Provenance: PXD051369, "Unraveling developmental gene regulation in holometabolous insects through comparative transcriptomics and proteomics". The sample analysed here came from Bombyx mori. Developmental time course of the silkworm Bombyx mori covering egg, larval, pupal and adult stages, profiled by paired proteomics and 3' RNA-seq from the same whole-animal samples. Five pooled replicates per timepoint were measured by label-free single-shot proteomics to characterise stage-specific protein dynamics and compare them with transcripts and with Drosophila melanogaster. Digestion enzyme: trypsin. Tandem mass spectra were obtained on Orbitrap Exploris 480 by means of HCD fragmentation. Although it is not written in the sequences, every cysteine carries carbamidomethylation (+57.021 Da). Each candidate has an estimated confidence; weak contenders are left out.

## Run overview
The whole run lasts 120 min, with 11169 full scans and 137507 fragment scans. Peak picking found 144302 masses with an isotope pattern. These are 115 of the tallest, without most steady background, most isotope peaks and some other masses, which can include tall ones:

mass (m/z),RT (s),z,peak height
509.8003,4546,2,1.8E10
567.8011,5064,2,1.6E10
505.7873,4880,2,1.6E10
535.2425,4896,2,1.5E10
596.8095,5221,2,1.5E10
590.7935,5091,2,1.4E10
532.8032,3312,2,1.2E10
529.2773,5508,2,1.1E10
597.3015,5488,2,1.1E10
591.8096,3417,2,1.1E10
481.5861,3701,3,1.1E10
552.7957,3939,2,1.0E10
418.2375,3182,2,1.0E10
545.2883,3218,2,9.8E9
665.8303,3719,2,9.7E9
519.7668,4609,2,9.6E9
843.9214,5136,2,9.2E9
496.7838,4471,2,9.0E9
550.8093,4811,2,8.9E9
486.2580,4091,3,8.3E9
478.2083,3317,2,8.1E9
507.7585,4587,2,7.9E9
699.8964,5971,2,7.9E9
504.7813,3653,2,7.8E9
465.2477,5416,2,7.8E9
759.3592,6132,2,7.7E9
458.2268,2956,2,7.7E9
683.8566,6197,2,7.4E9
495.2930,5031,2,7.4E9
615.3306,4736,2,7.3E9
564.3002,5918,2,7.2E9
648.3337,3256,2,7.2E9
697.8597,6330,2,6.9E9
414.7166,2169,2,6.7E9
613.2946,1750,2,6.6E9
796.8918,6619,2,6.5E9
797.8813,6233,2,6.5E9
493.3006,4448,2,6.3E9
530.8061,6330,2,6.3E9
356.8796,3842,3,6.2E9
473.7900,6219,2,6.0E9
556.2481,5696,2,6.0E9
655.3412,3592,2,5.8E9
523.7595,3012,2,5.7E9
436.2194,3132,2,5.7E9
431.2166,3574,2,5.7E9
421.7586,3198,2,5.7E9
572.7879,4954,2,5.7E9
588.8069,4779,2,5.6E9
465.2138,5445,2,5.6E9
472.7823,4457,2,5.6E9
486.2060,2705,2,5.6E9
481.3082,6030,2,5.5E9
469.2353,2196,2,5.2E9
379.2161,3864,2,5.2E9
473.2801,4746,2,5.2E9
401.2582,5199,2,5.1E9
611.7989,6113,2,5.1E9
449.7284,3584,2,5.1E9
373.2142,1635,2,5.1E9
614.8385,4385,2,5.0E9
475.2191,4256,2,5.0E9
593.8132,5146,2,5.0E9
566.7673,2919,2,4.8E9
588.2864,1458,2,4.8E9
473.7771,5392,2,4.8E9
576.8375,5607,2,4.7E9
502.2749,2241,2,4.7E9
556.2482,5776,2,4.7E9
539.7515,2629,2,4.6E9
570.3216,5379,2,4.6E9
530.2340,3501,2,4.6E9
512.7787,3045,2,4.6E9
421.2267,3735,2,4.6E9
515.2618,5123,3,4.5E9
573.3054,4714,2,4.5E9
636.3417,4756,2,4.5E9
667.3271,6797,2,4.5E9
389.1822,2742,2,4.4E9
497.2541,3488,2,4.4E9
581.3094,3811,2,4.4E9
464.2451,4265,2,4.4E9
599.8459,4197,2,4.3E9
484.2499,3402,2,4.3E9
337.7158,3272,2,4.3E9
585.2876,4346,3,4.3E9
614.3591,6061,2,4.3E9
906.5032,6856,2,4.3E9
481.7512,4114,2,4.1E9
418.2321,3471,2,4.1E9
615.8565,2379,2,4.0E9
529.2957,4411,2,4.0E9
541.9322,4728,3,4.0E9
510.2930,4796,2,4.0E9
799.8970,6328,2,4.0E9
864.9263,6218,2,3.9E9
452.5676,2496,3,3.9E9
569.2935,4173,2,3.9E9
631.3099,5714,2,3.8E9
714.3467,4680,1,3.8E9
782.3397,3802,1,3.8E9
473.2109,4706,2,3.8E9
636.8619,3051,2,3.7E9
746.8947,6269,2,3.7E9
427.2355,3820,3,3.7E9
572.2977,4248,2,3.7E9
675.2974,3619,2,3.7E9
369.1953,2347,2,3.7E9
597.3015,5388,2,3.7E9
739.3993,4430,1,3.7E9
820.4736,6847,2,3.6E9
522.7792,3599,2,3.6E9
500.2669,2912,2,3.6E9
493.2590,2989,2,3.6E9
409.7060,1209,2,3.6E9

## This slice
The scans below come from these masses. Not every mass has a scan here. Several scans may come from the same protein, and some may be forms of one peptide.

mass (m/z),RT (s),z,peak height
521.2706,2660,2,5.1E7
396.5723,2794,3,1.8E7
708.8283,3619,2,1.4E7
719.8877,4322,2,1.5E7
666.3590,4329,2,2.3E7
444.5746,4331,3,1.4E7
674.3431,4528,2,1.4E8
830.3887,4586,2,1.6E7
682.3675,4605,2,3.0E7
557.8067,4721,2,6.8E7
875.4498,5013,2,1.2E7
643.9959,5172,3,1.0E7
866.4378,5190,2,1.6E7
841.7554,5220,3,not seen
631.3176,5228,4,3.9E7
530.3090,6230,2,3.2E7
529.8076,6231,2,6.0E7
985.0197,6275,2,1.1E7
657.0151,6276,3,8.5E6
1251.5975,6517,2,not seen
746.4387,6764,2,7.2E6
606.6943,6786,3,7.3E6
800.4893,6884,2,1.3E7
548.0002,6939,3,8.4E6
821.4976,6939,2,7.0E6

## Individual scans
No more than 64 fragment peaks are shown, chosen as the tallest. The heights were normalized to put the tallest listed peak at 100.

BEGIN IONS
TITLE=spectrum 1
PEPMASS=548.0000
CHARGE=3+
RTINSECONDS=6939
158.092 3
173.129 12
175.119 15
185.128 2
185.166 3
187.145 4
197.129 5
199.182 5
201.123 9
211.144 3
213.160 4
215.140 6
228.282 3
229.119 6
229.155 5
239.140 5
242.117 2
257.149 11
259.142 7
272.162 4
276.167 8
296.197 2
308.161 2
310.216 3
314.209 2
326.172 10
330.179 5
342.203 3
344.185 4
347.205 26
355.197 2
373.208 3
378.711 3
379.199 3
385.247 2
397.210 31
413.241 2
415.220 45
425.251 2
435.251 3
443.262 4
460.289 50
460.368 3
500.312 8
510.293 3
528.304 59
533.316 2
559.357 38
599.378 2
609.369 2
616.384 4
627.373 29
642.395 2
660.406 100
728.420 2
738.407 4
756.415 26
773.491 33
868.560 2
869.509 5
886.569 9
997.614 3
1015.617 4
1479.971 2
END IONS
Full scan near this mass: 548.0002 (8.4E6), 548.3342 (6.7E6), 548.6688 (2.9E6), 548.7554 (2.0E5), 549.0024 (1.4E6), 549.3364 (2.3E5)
Best candidate: [Acetyl]-LTSAIVELITVLATR [fairly high, 90%]
From: Argininosuccinate lyase (A0A8R2AHL7)
Labelled peaks: 158.092: y1-17, 173.129: internal-TV-28, 175.119: y1, 185.128: internal-AI, 185.166: internal-IV-28, 187.145: internal-IT-28, 197.129: internal-IT-18, 201.123: internal-TV, 213.160: internal-IV, 215.140: internal-IT, 229.119: internal-VE, 229.155: a2, 239.140: b2-18, 257.149: b2, 259.142: y2-17, 272.162: internal-SAI, 276.167: y2, 296.197: internal-ITV-18, 314.209: internal-ITV, 326.172: b3-18, 330.179: y3-17, 342.203: internal-IVE, 344.185: b3, 347.205: y3, 373.208: internal-TSAI, 385.247: internal-TVLA, 397.210: b4-18, 413.241: internal-AIVE, 415.220: b4, 443.262: y4-17, 460.289: y4, 500.312: a5, 510.293: b5-18, 528.304: b5, 559.357: y5, 599.378: a6, 627.373: b6, 642.395: y6-18, 660.406: y6, 728.420: a7, 738.407: b7-18, 756.415: b7, 773.491: y7, 868.560: y8-18, 886.569: y8, 997.614: y9-18, 1015.617: y9

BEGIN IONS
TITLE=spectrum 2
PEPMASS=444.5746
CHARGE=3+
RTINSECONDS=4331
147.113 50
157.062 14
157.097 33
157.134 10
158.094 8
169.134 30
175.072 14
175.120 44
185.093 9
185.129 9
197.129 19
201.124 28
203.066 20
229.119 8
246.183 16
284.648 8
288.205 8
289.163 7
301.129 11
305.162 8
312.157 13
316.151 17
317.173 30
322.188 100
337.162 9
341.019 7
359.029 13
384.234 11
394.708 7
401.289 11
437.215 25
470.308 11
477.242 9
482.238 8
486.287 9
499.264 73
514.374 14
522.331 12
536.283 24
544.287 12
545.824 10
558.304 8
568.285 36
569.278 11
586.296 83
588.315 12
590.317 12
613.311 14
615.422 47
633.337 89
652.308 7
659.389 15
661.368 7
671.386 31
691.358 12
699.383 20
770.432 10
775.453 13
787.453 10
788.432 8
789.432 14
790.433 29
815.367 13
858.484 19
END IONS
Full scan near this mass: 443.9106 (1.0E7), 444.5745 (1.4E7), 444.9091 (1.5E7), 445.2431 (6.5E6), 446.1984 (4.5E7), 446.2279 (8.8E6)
Best candidate: RLNDSLPVDFR [high, 99%]
From: Argininosuccinate lyase (A0A8R2AHL7)
Labelled peaks: 158.094: y1-17, 169.134: internal-PV-28, 175.072: internal-DS-28, 175.120: y1, 197.129: internal-PV, 201.124: internal-SL, 203.066: internal-DS, 284.648: b5-18^2, 305.162: y2-17, 312.157: internal-PVD, 316.151: internal-DSL, 317.173: y5^2, 322.188: y2, 384.234: b3, 437.215: y3, 482.238: b4-17, 499.264: b4, 536.283: y4, 558.304: a5, 568.285: b5-18, 586.296: b5, 588.315: y10^2, 633.337: y5, 671.386: a6, 699.383: b6
Likely also present: GVSDLAQHYLVK [z=3] - 147.113: y1, 157.097: b2, 246.183: y2, 522.331: y4, 659.389: y5, 787.453: y6, 858.484: y7

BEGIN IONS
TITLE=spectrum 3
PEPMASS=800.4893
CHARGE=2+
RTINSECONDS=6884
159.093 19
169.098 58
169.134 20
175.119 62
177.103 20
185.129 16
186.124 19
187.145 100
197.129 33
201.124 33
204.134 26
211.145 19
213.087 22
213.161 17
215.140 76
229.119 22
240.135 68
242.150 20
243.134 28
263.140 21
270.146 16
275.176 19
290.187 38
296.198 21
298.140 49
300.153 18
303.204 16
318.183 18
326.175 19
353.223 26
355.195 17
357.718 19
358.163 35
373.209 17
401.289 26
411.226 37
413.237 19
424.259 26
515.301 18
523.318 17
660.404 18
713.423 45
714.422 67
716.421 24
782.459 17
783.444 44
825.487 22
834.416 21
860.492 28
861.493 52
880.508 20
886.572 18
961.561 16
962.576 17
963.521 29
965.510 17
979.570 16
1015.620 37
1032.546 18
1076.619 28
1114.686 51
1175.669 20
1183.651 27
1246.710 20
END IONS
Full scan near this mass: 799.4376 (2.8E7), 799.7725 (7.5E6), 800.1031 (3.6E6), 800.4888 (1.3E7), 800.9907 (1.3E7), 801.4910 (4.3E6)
Compared with scan 1, the neutral mass is about 42.01 Da lighter. The peaks in common include scan 1's y1, y6, y8 and y9. Shifted by that mass: scan 1's b2 to 215.140, b4 to 373.209.
Best candidate: LTSAIVELITVLATR [high, 99%]
From: Argininosuccinate lyase (A0A8R2AHL7)
Labelled peaks: 175.119: y1, 187.145: a2, 197.129: b2-18, 215.140: b2, 355.195: b4-18, 373.209: b4, 413.237: internal-AIVE, 660.404: y6, 886.572: y8, 1015.620: y9, 1114.686: y10

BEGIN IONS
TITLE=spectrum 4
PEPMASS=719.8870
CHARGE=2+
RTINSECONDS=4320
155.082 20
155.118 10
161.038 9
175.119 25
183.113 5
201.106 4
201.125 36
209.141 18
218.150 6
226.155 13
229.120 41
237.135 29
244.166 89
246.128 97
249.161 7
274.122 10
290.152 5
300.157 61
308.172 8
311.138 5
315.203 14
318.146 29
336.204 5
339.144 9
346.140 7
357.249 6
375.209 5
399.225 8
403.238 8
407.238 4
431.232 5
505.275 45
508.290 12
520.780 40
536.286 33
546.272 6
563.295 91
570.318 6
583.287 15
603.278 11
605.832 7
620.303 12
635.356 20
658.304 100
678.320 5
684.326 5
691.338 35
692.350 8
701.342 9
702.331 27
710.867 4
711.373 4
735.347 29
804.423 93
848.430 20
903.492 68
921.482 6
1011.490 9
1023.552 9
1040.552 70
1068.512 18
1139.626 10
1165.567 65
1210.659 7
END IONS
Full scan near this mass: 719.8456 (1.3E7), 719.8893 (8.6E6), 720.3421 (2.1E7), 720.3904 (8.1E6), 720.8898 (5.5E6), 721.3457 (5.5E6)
Best candidate: DIAVHVLADGVSSR [high, 99%]
From: Isochorismatase domain containing protein (733129, Q1HPM9)
Labelled peaks: 175.119: y1, 201.125: a2, 209.141: internal-VH-28, 229.120: b2, 237.135: internal-VH, 300.157: b3, 308.172: internal-AVH, 336.204: internal-VHV, 399.225: b4, 505.275: y5, 508.290: a5, 520.780: y10^2, 536.286: b5, 570.318: y11^2, 603.278: y6-17, 605.832: y12^2, 620.303: y6, 635.356: b6, 691.338: y7, 711.373: precursor-17^2, 804.423: y8, 903.492: y9, 1040.552: y10, 1139.626: y11, 1210.659: y12
Likely also present: CIPGYIGDPYQR [z=2] - 274.122: b2, 563.295: y4, 678.320: y5, 735.347: y6, 848.430: y7, 1011.490: y8, 1068.512: y9, 1165.567: y10

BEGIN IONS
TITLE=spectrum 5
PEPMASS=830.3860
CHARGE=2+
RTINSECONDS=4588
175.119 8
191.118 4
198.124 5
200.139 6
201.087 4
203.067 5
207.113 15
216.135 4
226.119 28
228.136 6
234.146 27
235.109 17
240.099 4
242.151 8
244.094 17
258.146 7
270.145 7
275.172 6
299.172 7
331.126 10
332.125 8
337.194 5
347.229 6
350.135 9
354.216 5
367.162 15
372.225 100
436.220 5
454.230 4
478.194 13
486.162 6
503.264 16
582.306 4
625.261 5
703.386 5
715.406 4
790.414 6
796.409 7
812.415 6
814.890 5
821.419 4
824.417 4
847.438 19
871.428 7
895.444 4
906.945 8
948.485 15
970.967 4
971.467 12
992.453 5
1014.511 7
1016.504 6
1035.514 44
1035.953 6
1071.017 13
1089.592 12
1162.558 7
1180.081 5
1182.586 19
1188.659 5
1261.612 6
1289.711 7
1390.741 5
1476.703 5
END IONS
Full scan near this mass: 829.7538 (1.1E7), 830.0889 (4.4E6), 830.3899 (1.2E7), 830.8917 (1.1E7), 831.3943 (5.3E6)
Best candidate: FSDQFSTGSSLMPQK [high, 99%]
From: Argininosuccinate lyase (A0A8R2AHL7)
Labelled peaks: 198.124: internal-PQ-28, 203.067: internal-SD, 207.113: a2, 226.119: internal-PQ, 235.109: b2, 244.094: internal-DQ, 258.146: y2-17, 275.172: y2, 331.126: internal-SDQ, 332.125: b3-18, 350.135: b3, 354.216: y3-18, 372.225: y3, 478.194: b4, 503.264: y4, 625.261: b5, 703.386: y6, 790.414: y7, 847.438: y8, 948.485: y9, 1035.514: y10, 1182.586: y11

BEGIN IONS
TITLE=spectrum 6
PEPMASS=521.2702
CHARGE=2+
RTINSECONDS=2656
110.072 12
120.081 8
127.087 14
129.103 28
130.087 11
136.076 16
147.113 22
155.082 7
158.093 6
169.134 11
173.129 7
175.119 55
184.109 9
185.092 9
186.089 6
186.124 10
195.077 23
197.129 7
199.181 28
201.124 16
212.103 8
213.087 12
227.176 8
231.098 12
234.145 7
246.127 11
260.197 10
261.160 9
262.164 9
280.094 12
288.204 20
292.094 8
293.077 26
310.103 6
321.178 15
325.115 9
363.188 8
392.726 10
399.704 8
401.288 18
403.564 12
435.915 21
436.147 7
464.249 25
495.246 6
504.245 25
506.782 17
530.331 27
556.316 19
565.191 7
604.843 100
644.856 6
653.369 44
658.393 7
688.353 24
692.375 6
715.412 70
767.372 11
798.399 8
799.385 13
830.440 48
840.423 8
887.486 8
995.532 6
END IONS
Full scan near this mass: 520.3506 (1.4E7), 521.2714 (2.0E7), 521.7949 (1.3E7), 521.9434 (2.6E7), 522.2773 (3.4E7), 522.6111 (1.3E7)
Best candidate: NPDGQELIR [high, 99%]
From: Argininosuccinate lyase (A0A8R2AHL7)
Labelled peaks: 158.093: y1-17, 175.119: y1, 184.109: a2, 195.077: b2-17, 212.103: b2, 288.204: y2, 310.103: b3-17, 401.288: y3, 464.249: y8^2, 530.331: y4, 658.393: y5, 715.412: y6, 830.440: y7

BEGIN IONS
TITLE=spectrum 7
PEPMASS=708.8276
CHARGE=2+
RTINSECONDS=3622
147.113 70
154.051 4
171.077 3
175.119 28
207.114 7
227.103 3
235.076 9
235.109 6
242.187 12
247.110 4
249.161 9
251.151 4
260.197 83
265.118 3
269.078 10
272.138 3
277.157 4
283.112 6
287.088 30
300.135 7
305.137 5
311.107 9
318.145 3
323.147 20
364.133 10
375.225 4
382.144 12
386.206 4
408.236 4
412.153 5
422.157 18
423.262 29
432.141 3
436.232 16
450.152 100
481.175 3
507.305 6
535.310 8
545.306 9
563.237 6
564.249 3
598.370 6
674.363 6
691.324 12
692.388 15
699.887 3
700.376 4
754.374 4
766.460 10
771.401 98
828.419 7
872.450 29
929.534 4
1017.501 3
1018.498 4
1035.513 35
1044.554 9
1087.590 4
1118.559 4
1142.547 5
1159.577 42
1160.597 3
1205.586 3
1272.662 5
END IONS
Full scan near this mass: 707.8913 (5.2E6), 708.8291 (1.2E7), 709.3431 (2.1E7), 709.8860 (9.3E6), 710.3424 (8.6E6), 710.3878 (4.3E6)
Best candidate: FSM[Oxidation]YTPELQER [high, 99%]
From: Isochorismatase domain containing protein (733129, Q1HPM9)
Labelled peaks: 175.119: y1, 207.114: a2, 235.109: b2, 318.145: b3-64, 364.133: b3-18, 382.144: b3, 386.206: y6^2, 412.153: internal-M[Oxidation]YT, 545.306: y4, 754.374: y6-17, 771.401: y6, 872.450: y7, 1017.501: y8-18, 1035.513: y8, 1205.586: y10-64

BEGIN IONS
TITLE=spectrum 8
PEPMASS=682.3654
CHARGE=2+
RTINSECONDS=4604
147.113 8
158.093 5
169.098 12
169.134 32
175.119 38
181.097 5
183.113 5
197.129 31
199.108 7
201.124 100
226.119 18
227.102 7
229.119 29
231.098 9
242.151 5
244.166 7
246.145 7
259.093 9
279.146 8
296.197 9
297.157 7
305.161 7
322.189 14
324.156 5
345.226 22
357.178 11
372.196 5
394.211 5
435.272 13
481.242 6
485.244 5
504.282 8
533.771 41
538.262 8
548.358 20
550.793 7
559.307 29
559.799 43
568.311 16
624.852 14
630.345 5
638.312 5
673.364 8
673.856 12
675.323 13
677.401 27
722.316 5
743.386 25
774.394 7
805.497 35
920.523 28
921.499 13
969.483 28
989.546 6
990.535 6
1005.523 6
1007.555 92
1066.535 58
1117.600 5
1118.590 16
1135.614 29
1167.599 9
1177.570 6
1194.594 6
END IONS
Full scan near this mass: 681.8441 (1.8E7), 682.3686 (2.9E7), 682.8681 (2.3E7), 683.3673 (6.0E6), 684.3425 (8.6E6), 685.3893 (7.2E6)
Best candidate: DLQSDKELLFR [high, 99%]
From: Argininosuccinate lyase (A0A8R2AHL7)
Labelled peaks: 158.093: y1-17, 175.119: y1, 201.124: a2, 229.119: b2, 242.151: internal-LQ, 305.161: y2-17, 322.189: y2, 357.178: b3, 435.272: y3, 504.282: y8^2, 548.358: y4, 559.307: y9-18^2, 559.799: y9-17^2, 568.311: y9^2, 624.852: y10^2, 673.364: precursor-18^2, 673.856: precursor-17^2, 677.401: y5, 805.497: y6, 920.523: y7, 989.546: y8-18, 990.535: y8-17, 1007.555: y8, 1117.600: y9-18, 1118.590: y9-17, 1135.614: y9
Likely also present: APQPPEPWDGIR [z=2] - 169.098: b2, 297.157: b3, 345.226: y3, 394.211: b4, 743.386: y6, 969.483: y8, 1066.535: y9, 1194.594: y10

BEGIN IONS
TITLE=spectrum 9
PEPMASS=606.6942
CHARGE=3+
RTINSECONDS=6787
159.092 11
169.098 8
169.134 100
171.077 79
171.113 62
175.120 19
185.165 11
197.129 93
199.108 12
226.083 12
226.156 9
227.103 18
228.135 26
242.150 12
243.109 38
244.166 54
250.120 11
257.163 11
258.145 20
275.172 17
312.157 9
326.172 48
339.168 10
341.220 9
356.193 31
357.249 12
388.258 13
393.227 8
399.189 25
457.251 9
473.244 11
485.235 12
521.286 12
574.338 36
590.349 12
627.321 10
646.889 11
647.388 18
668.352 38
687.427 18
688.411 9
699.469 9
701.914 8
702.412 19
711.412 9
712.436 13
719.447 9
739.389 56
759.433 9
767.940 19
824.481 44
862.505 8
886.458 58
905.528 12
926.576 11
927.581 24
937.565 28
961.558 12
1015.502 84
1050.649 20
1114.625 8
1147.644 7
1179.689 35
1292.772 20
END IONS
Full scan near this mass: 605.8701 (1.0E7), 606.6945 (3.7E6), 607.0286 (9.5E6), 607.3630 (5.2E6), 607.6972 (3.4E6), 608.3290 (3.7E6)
Best candidate: AVINQLEILHIWLQK [high, 99%]
From: Argininosuccinate lyase (A0A8R2AHL7)
Labelled peaks: 159.092: imm(W), 171.113: b2, 257.163: y2-18, 258.145: y2-17, 275.172: y2, 356.193: internal-INQ, 388.258: y3, 485.235: internal-NQLE, 574.338: y4, 590.349: y9^2, 646.889: y10^2, 687.427: y5, 701.914: y11-18^2, 702.412: y11-17^2, 759.433: y12-17^2, 767.940: y12^2, 824.481: y6, 937.565: y7, 1050.649: y8, 1114.625: b10-17, 1179.689: y9, 1292.772: y10

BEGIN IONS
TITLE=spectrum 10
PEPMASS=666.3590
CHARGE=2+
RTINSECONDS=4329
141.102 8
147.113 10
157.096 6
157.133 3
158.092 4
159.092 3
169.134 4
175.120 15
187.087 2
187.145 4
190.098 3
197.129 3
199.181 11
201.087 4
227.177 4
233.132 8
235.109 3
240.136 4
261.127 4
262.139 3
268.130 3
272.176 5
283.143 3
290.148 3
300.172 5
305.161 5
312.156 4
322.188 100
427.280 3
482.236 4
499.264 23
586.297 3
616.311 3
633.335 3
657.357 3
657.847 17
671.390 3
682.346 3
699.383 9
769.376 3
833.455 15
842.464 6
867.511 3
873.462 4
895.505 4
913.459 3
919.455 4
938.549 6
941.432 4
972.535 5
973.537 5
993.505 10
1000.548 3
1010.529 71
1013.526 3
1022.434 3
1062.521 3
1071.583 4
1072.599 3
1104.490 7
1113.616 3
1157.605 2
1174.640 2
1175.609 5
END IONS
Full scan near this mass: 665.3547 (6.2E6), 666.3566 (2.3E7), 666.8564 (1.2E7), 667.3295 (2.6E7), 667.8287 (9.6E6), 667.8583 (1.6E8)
The same neutral mass as scan 2, in a different charge state and at about the same time. Shared peaks include scan 2's b4, b5, b6, y1, y2 and y5.
Best candidate: RLNDSLPVDFR [high, 99%]
From: Argininosuccinate lyase (A0A8R2AHL7)
Labelled peaks: 158.092: y1-17, 169.134: internal-PV-28, 175.120: y1, 197.129: internal-PV, 305.161: y2-17, 312.156: internal-PVD, 322.188: y2, 482.236: b4-17, 499.264: b4, 586.297: b5, 616.311: y5-17, 633.335: y5, 657.357: precursor-18^2, 657.847: precursor-17^2, 671.390: a6, 699.383: b6, 833.455: y7, 867.511: a8, 895.505: b8, 993.505: b9-17, 1010.529: b9, 1062.521: y9, 1157.605: b10, 1175.609: y10

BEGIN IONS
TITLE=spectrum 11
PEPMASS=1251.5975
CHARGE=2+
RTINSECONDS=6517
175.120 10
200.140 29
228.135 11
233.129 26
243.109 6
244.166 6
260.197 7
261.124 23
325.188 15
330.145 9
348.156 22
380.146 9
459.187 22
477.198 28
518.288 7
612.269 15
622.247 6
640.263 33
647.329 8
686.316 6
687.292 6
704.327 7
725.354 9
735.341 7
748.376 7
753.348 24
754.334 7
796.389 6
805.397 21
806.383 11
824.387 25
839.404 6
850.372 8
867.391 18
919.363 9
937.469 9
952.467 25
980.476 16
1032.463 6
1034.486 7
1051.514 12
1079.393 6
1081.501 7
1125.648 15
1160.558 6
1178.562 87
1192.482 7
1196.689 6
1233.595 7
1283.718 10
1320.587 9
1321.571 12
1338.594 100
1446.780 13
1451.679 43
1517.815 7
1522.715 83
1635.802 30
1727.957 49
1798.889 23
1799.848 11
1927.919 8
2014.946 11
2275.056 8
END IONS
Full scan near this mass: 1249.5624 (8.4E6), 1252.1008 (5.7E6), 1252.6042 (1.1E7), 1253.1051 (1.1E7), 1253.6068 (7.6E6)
Best candidate: NLPYSEYIAICPEFGTEEELK [high, 99%]
From: Argininosuccinate lyase (A0A8R2AHL7)
Labelled peaks: 200.140: a2, 228.135: b2, 233.129: internal-PY-28, 260.197: y2, 261.124: internal-PY, 325.188: b3, 330.145: internal-PYS-18, 348.156: internal-PYS, 380.146: internal-YSE, 477.198: internal-PYSE, 518.288: y4, 640.263: internal-PYSEY, 647.329: y5, 686.316: b6-18, 704.327: b6, 748.376: y6, 753.348: y13-17^2, 805.397: y7, 850.372: b7-17, 867.391: b7, 952.467: y8, 980.476: b8, 1034.486: b9-17, 1051.514: b9, 1081.501: y9, 1160.558: y10-18, 1178.562: y10, 1320.587: y11-18, 1321.571: y11-17, 1338.594: y11, 1451.679: y12, 1522.715: y13, 1635.802: y14, 1927.919: y16, 2014.946: y17, 2275.056: y19

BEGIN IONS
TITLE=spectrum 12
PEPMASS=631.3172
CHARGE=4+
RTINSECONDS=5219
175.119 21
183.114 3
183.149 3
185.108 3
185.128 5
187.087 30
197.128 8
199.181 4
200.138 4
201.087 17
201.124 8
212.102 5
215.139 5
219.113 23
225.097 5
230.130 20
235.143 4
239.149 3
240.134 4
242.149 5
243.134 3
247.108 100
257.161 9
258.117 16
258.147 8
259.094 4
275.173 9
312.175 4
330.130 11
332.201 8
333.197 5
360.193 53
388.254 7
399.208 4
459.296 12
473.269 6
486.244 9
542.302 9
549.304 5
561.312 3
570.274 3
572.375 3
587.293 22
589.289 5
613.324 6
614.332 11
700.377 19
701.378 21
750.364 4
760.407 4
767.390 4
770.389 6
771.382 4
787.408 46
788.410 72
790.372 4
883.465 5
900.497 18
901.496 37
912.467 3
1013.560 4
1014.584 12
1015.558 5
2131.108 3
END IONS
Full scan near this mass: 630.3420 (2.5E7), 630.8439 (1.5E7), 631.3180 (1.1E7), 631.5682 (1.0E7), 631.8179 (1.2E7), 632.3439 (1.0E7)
Best candidate: AWAEELFQSHHLSANDNLAIQK [low, 60%]
From: Argininosuccinate lyase (A0A8R2AHL7), if the peptide is right
Labelled peaks: 230.130: a2, 257.161: y2-18, 258.147: y2-17, 275.173: y2, 388.254: y3, 459.296: y4, 572.375: y5

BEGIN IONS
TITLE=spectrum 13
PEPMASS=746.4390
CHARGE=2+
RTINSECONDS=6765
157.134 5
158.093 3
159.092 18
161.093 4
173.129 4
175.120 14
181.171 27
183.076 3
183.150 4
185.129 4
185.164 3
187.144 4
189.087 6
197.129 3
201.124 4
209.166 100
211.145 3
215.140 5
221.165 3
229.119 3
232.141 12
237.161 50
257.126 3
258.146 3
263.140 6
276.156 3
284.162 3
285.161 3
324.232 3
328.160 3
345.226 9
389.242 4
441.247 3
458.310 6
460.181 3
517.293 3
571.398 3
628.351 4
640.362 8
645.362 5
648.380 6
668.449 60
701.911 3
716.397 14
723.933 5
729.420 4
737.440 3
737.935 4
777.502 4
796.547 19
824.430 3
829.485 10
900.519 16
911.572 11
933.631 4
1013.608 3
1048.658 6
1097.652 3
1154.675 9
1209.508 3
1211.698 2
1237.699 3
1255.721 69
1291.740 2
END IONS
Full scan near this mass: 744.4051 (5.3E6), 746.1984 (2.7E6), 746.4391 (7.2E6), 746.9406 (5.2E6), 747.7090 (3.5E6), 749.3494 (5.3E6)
Best candidate: no confident match

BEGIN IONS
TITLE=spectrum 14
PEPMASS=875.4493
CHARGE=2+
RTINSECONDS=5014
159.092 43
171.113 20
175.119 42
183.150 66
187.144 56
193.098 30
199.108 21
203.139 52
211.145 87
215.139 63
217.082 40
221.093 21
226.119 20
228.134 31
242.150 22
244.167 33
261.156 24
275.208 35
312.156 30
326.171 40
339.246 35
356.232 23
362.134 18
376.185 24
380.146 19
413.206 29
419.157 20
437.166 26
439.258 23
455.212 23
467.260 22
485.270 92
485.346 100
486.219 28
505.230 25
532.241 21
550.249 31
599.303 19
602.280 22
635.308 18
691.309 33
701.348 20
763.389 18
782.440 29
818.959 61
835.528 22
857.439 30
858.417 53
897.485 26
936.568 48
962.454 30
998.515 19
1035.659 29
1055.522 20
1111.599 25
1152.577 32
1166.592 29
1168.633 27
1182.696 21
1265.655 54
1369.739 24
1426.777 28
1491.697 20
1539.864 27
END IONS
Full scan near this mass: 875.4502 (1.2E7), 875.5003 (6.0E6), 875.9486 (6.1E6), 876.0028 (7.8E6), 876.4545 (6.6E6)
Best candidate: LNKEPTVDTLGYDTLA [high, 99%]
From: Isochorismatase domain containing protein (733129, Q1HPM9)
Labelled peaks: 203.139: y2, 228.134: b2, 356.232: b3, 467.260: b4-18, 485.270: b4, 782.440: b7, 998.515: b9, 1111.599: b10

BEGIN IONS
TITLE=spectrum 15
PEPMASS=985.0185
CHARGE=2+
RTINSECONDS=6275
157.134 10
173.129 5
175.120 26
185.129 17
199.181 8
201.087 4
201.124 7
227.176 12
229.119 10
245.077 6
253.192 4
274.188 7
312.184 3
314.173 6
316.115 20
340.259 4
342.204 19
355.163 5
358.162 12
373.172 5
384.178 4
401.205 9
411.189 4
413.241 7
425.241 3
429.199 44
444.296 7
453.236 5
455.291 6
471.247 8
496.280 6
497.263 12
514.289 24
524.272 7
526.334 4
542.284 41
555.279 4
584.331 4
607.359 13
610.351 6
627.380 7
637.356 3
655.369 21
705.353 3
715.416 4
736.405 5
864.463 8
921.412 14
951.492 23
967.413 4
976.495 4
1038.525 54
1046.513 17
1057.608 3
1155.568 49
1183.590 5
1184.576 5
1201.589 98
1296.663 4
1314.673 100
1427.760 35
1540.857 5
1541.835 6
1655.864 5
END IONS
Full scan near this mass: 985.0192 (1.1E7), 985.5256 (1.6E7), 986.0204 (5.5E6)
Best candidate: LAEDLIIYSSQEYGIVR [high, 99%]
From: Argininosuccinate lyase (A0A8R2AHL7)
Labelled peaks: 157.134: a2, 175.120: y1, 185.129: b2, 199.181: internal-LI-28, 201.087: internal-AE, 201.124: internal-DL-28, 227.176: internal-LI, 229.119: internal-DL, 245.077: internal-ED, 274.188: y2, 314.173: b3, 316.115: internal-AED, 340.259: internal-LII, 342.204: internal-DLI, 358.162: internal-EDL, 401.205: a4, 411.189: b4-18, 429.199: b4, 444.296: y4, 455.291: internal-DLII, 471.247: internal-EDLI, 514.289: a5, 524.272: b5-18, 542.284: b5, 607.359: y5, 637.356: b6-18, 655.369: b6, 736.405: y6, 864.463: y7, 951.492: y8, 1038.525: y9, 1201.589: y10, 1296.663: y11-18, 1314.673: y11, 1427.760: y12, 1655.864: y14

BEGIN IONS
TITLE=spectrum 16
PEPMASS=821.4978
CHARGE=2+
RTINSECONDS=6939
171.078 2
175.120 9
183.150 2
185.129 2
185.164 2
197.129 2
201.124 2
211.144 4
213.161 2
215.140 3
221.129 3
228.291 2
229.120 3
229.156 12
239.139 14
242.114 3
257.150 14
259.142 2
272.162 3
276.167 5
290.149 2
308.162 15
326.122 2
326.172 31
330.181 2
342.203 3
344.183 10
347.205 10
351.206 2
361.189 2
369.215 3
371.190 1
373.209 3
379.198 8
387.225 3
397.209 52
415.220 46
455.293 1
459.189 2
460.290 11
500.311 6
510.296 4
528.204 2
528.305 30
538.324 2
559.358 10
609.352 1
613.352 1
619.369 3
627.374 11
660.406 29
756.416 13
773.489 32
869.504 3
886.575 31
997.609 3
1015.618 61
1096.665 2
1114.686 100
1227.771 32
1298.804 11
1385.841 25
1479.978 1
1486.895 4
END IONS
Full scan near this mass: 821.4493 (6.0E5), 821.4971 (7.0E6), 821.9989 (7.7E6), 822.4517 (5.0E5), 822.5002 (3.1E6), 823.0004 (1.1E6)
Same neutral mass as scan 1, in a different charge state and at about the same time. The peaks in common include that scan's y2, y3, y4, y5, y6, y7, y8 and y9.
Best candidate: [Acetyl]-LTSAIVELITVLATR [fairly high, 90%]
From: Argininosuccinate lyase (A0A8R2AHL7)
Labelled peaks: 175.120: y1, 185.129: internal-AI, 185.164: internal-IV-28, 197.129: internal-IT-18, 201.124: internal-TV, 213.161: internal-IV, 215.140: internal-IT, 229.120: internal-VE, 229.156: a2, 239.139: b2-18, 257.150: b2, 259.142: y2-17, 272.162: internal-SAI, 276.167: y2, 326.172: b3-18, 330.181: y3-17, 342.203: internal-IVE, 344.183: b3, 347.205: y3, 373.209: internal-TSAI, 387.225: a4, 397.209: b4-18, 415.220: b4, 460.290: y4, 500.311: a5, 510.296: b5-18, 528.305: b5, 559.358: y5, 627.374: b6, 660.406: y6, 756.416: b7, 773.489: y7, 869.504: b8, 886.575: y8, 997.609: y9-18, 1015.618: y9, 1114.686: y10, 1227.771: y11, 1298.804: y12, 1385.841: y13, 1486.895: y14

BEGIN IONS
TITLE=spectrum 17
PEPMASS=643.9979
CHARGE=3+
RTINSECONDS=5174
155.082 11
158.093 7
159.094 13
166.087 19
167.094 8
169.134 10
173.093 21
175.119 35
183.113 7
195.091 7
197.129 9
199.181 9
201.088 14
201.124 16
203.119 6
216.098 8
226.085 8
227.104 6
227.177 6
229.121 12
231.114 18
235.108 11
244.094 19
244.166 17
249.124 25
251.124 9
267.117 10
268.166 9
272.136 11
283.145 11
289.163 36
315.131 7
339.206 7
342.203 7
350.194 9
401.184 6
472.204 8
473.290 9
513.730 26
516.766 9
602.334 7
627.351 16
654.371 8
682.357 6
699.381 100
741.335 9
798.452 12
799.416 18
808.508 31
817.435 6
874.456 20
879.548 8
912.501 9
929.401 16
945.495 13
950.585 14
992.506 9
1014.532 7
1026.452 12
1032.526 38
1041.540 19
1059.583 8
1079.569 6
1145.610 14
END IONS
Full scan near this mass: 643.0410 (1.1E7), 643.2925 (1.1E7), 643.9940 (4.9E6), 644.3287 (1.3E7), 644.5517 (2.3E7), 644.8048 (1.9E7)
Best candidate: AENEIDIISAGYTHLQR [high, 99%]
From: Argininosuccinate lyase (A0A8R2AHL7)
Labelled peaks: 158.093: y1-17, 173.093: a2, 175.119: y1, 201.088: b2, 216.098: internal-SAG, 315.131: b3, 342.203: internal-IDI, 472.204: internal-NEID, 516.766: y9^2, 654.371: y5, 817.435: y6, 874.456: y7, 945.495: y8, 1032.526: y9, 1145.610: y10

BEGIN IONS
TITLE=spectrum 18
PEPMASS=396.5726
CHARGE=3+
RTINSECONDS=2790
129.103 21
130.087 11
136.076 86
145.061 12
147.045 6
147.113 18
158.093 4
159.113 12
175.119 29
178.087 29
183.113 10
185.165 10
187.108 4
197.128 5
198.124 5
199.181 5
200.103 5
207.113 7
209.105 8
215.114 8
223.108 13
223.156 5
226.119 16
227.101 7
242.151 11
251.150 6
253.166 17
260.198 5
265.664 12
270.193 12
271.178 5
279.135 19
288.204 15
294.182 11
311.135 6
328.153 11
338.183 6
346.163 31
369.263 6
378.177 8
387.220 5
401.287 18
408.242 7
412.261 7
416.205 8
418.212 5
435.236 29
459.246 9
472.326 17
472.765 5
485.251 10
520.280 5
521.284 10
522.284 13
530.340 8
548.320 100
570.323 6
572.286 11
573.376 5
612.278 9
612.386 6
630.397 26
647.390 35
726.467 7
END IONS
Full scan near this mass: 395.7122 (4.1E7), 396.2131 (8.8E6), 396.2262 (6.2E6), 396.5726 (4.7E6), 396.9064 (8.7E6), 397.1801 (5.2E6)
Best candidate: AHHLVGTALLR [high, 99%]
From: Argininosuccinate lyase (A0A8R2AHL7)
Labelled peaks: 158.093: y1-17, 175.119: y1, 209.105: b2, 270.193: y2-18, 271.178: y2-17, 288.204: y2, 328.153: b3-18, 346.163: b3, 401.287: y3, 459.246: b4, 472.326: y4, 573.376: y5, 612.386: y6-18, 630.397: y6

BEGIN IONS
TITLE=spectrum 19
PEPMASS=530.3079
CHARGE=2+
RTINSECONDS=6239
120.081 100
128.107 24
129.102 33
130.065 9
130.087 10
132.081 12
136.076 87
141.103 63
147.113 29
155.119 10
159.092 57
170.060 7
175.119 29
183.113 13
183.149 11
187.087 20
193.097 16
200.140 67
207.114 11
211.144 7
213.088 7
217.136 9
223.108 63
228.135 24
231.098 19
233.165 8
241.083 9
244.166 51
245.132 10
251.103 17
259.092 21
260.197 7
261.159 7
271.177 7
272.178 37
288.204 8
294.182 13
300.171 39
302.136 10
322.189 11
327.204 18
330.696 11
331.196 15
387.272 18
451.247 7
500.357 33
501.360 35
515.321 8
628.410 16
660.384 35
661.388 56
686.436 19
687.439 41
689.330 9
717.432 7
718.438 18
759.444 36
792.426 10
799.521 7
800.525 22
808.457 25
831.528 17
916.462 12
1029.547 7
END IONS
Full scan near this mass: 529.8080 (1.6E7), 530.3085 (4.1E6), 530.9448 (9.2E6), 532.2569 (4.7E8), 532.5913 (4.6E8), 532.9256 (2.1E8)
Best candidate: LWMLASLPK with an M+1 precursor [high, 98%]
From: Argininosuccinate lyase (A0A8R2AHL7)
Labelled peaks: 129.102: y1-18, 130.087: y1-17, 147.113: y1, 159.092: imm(W), 244.166: y2, 272.178: a2, 300.171: b2, 515.321: y5, 628.410: y6, 759.444: y7

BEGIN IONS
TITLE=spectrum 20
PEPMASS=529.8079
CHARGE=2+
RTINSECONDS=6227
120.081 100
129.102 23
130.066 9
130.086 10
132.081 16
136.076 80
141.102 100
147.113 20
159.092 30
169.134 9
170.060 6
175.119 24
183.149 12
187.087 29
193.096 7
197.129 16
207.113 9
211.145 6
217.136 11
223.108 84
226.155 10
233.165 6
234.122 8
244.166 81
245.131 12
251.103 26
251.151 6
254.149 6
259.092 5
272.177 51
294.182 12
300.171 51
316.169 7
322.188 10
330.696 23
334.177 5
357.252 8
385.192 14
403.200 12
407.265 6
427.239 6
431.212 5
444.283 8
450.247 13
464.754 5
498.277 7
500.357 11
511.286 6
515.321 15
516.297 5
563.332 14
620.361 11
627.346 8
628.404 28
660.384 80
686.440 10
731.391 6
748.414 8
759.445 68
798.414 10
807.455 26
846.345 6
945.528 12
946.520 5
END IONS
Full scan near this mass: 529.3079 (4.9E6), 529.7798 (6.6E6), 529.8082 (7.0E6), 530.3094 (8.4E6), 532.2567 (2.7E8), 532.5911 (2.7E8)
Best candidate: LWMLASLPK [high, 99%]
From: Argininosuccinate lyase (A0A8R2AHL7)
Labelled peaks: 129.102: y1-18, 130.086: y1-17, 147.113: y1, 159.092: imm(W), 226.155: y2-18, 244.166: y2, 272.177: a2, 300.171: b2, 316.169: internal-MLA, 357.252: y3, 403.200: internal-MLAS, 431.212: b3, 444.283: y4, 464.754: y8-17^2, 515.321: y5, 628.404: y6, 759.445: y7, 945.528: y8
Likely also present: SYFPIQFR [z=2] - 175.119: y1, 251.103: b2, 322.188: y2, 450.247: y3, 563.332: y4, 660.384: y5, 807.455: y6

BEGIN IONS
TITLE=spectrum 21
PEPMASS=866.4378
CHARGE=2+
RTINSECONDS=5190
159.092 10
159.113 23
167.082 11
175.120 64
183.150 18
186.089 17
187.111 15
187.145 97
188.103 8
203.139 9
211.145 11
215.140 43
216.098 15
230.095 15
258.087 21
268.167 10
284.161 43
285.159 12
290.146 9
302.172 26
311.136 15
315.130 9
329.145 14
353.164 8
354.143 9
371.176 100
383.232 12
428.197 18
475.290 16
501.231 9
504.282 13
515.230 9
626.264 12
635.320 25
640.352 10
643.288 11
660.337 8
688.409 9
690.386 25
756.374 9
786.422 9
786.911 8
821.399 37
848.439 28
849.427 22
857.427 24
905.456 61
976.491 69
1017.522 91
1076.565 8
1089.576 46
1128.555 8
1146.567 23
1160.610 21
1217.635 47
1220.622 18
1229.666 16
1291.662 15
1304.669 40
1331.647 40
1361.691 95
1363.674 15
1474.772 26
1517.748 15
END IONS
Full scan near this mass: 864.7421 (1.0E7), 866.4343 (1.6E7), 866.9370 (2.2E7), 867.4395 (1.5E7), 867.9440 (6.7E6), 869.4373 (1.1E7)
Best candidate: CPLGSGALAGCALTIDR [fairly high, 90%]
From: Argininosuccinate lyase (A0A8R2AHL7)
Labelled peaks: 175.120: y1, 183.150: internal-PL-28, 187.145: internal-LT-28, 211.145: internal-PL, 215.140: internal-LT, 216.098: internal-SGA, 230.095: a2, 268.167: internal-PLG, 290.146: y2, 353.164: b3-18, 371.176: b3, 428.197: b4, 504.282: y4, 515.230: b5, 643.288: b7, 756.374: b8, 786.422: y16^2, 848.439: y7, 857.427: precursor-18^2, 905.456: y8, 976.491: y9, 1089.576: y10, 1160.610: y11, 1217.635: y12, 1304.669: y13, 1361.691: y14, 1474.772: y15

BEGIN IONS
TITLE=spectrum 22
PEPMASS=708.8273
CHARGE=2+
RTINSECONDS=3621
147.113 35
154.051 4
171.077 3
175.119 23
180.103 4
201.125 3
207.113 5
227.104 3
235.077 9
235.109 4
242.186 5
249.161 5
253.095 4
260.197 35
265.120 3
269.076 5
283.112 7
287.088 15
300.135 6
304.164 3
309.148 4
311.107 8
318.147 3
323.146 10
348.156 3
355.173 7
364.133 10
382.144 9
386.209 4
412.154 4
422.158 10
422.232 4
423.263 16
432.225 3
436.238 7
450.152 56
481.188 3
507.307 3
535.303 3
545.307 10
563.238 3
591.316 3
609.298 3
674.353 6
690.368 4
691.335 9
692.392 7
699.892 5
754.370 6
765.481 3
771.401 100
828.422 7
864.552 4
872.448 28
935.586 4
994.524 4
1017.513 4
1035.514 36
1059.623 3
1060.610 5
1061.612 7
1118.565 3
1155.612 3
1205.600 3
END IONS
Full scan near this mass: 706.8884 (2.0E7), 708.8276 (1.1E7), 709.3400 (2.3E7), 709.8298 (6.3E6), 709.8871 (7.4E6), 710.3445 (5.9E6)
The same precursor as scan 7 and at about the same time. Recurring here: scan 7's b2, b3, y1, y4, y6, y6^2, y7 and y8.
Best candidate: FSM[Oxidation]YTPELQER [high, 99%]
From: Isochorismatase domain containing protein (733129, Q1HPM9)
Labelled peaks: 175.119: y1, 207.113: a2, 227.104: internal-PE, 235.077: internal-SM[Oxidation], 235.109: b2, 265.120: internal-YT, 283.112: internal-M[Oxidation]Y-28, 304.164: y2, 311.107: internal-M[Oxidation]Y, 318.147: b3-64, 364.133: b3-18, 382.144: b3, 386.209: y6^2, 412.154: internal-M[Oxidation]YT, 432.225: y3, 545.307: y4, 674.353: y5, 754.370: y6-17, 771.401: y6, 872.448: y7, 1017.513: y8-18, 1035.514: y8

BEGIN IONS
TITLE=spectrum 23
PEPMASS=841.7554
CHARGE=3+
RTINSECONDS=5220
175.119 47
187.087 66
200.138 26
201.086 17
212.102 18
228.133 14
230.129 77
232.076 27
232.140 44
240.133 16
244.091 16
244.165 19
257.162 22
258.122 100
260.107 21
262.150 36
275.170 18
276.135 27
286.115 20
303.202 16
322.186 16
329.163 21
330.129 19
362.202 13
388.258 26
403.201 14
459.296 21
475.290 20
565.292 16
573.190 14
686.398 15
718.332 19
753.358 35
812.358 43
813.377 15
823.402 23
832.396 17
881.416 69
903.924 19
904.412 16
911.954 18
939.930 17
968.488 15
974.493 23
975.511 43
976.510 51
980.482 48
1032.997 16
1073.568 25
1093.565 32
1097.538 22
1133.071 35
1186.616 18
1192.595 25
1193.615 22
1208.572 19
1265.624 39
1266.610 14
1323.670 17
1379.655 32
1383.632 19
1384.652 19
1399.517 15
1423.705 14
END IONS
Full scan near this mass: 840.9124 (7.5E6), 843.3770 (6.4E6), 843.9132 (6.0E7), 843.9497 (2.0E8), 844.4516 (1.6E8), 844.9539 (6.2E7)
Best candidate: AWAEELFQSHHLSANDNLAIQK with an M+1 precursor [medium, 80%]
From: Argininosuccinate lyase (A0A8R2AHL7), if the peptide is right
Labelled peaks: 230.129: a2, 257.162: y2-18, 258.122: b2, 275.170: y2, 329.163: b3, 330.129: internal-AEE, 388.258: y3, 459.296: y4, 911.954: y16^2, 968.488: y17^2, 1073.568: y10, 1097.538: y19^2, 1133.071: y20^2

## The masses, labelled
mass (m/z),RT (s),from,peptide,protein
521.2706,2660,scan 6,NPDGQELIR,Argininosuccinate lyase (A0A8R2AHL7)
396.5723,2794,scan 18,AHHLVGTALLR,Argininosuccinate lyase (A0A8R2AHL7)
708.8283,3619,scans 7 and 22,FSM[Oxidation]YTPELQER,Isochorismatase domain containing protein (Q1HPM9)
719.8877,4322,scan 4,DIAVHVLADGVSSR,Isochorismatase domain containing protein (Q1HPM9)
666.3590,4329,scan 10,RLNDSLPVDFR,Argininosuccinate lyase (A0A8R2AHL7)
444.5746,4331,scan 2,RLNDSLPVDFR,Argininosuccinate lyase (A0A8R2AHL7)
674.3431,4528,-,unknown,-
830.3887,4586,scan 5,FSDQFSTGSSLMPQK,Argininosuccinate lyase (A0A8R2AHL7)
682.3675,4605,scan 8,DLQSDKELLFR,Argininosuccinate lyase (A0A8R2AHL7)
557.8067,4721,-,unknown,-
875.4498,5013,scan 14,LNKEPTVDTLGYDTLA,Isochorismatase domain containing protein (Q1HPM9)
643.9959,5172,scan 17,AENEIDIISAGYTHLQR,Argininosuccinate lyase (A0A8R2AHL7)
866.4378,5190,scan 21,CPLGSGALAGCALTIDR,Argininosuccinate lyase (A0A8R2AHL7)
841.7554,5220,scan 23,AWAEELFQSHHLSANDNLAIQK with an M+1 precursor (uncertain),"Argininosuccinate lyase (A0A8R2AHL7), if the peptide is right"
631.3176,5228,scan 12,AWAEELFQSHHLSANDNLAIQK (uncertain),"Argininosuccinate lyase (A0A8R2AHL7), if the peptide is right"
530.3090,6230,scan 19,LWMLASLPK with an M+1 precursor,Argininosuccinate lyase (A0A8R2AHL7)
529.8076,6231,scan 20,LWMLASLPK,Argininosuccinate lyase (A0A8R2AHL7)
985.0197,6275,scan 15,LAEDLIIYSSQEYGIVR,Argininosuccinate lyase (A0A8R2AHL7)
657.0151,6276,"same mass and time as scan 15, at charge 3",LAEDLIIYSSQEYGIVR,Argininosuccinate lyase (A0A8R2AHL7)
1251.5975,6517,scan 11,NLPYSEYIAICPEFGTEEELK,Argininosuccinate lyase (A0A8R2AHL7)
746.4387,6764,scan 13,unknown,-
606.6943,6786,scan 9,AVINQLEILHIWLQK,Argininosuccinate lyase (A0A8R2AHL7)
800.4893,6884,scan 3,LTSAIVELITVLATR,Argininosuccinate lyase (A0A8R2AHL7)
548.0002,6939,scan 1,[Acetyl]-LTSAIVELITVLATR,Argininosuccinate lyase (A0A8R2AHL7)
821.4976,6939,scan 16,[Acetyl]-LTSAIVELITVLATR,Argininosuccinate lyase (A0A8R2AHL7)

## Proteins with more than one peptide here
- Scans 1, 2, 3, 5, 6, 8, 9, 10, 11, 15, 16, 17, 18, 19, 20 and 21: 12 peptides of Argininosuccinate lyase (A0A8R2AHL7). These scans cover residues 39-49, 142-182, 216-232, 275-306, 308-316, 343-353, 406-416, 426-446 and 468-482 of its 489 residues. Scans 12 and 23 may belong here too.
- Scans 4, 7, 14 and 22: 3 peptides of Isochorismatase domain containing protein (733129, Q1HPM9). These scans cover residues 87-97, 130-143 and 187-202 of its 204 residues.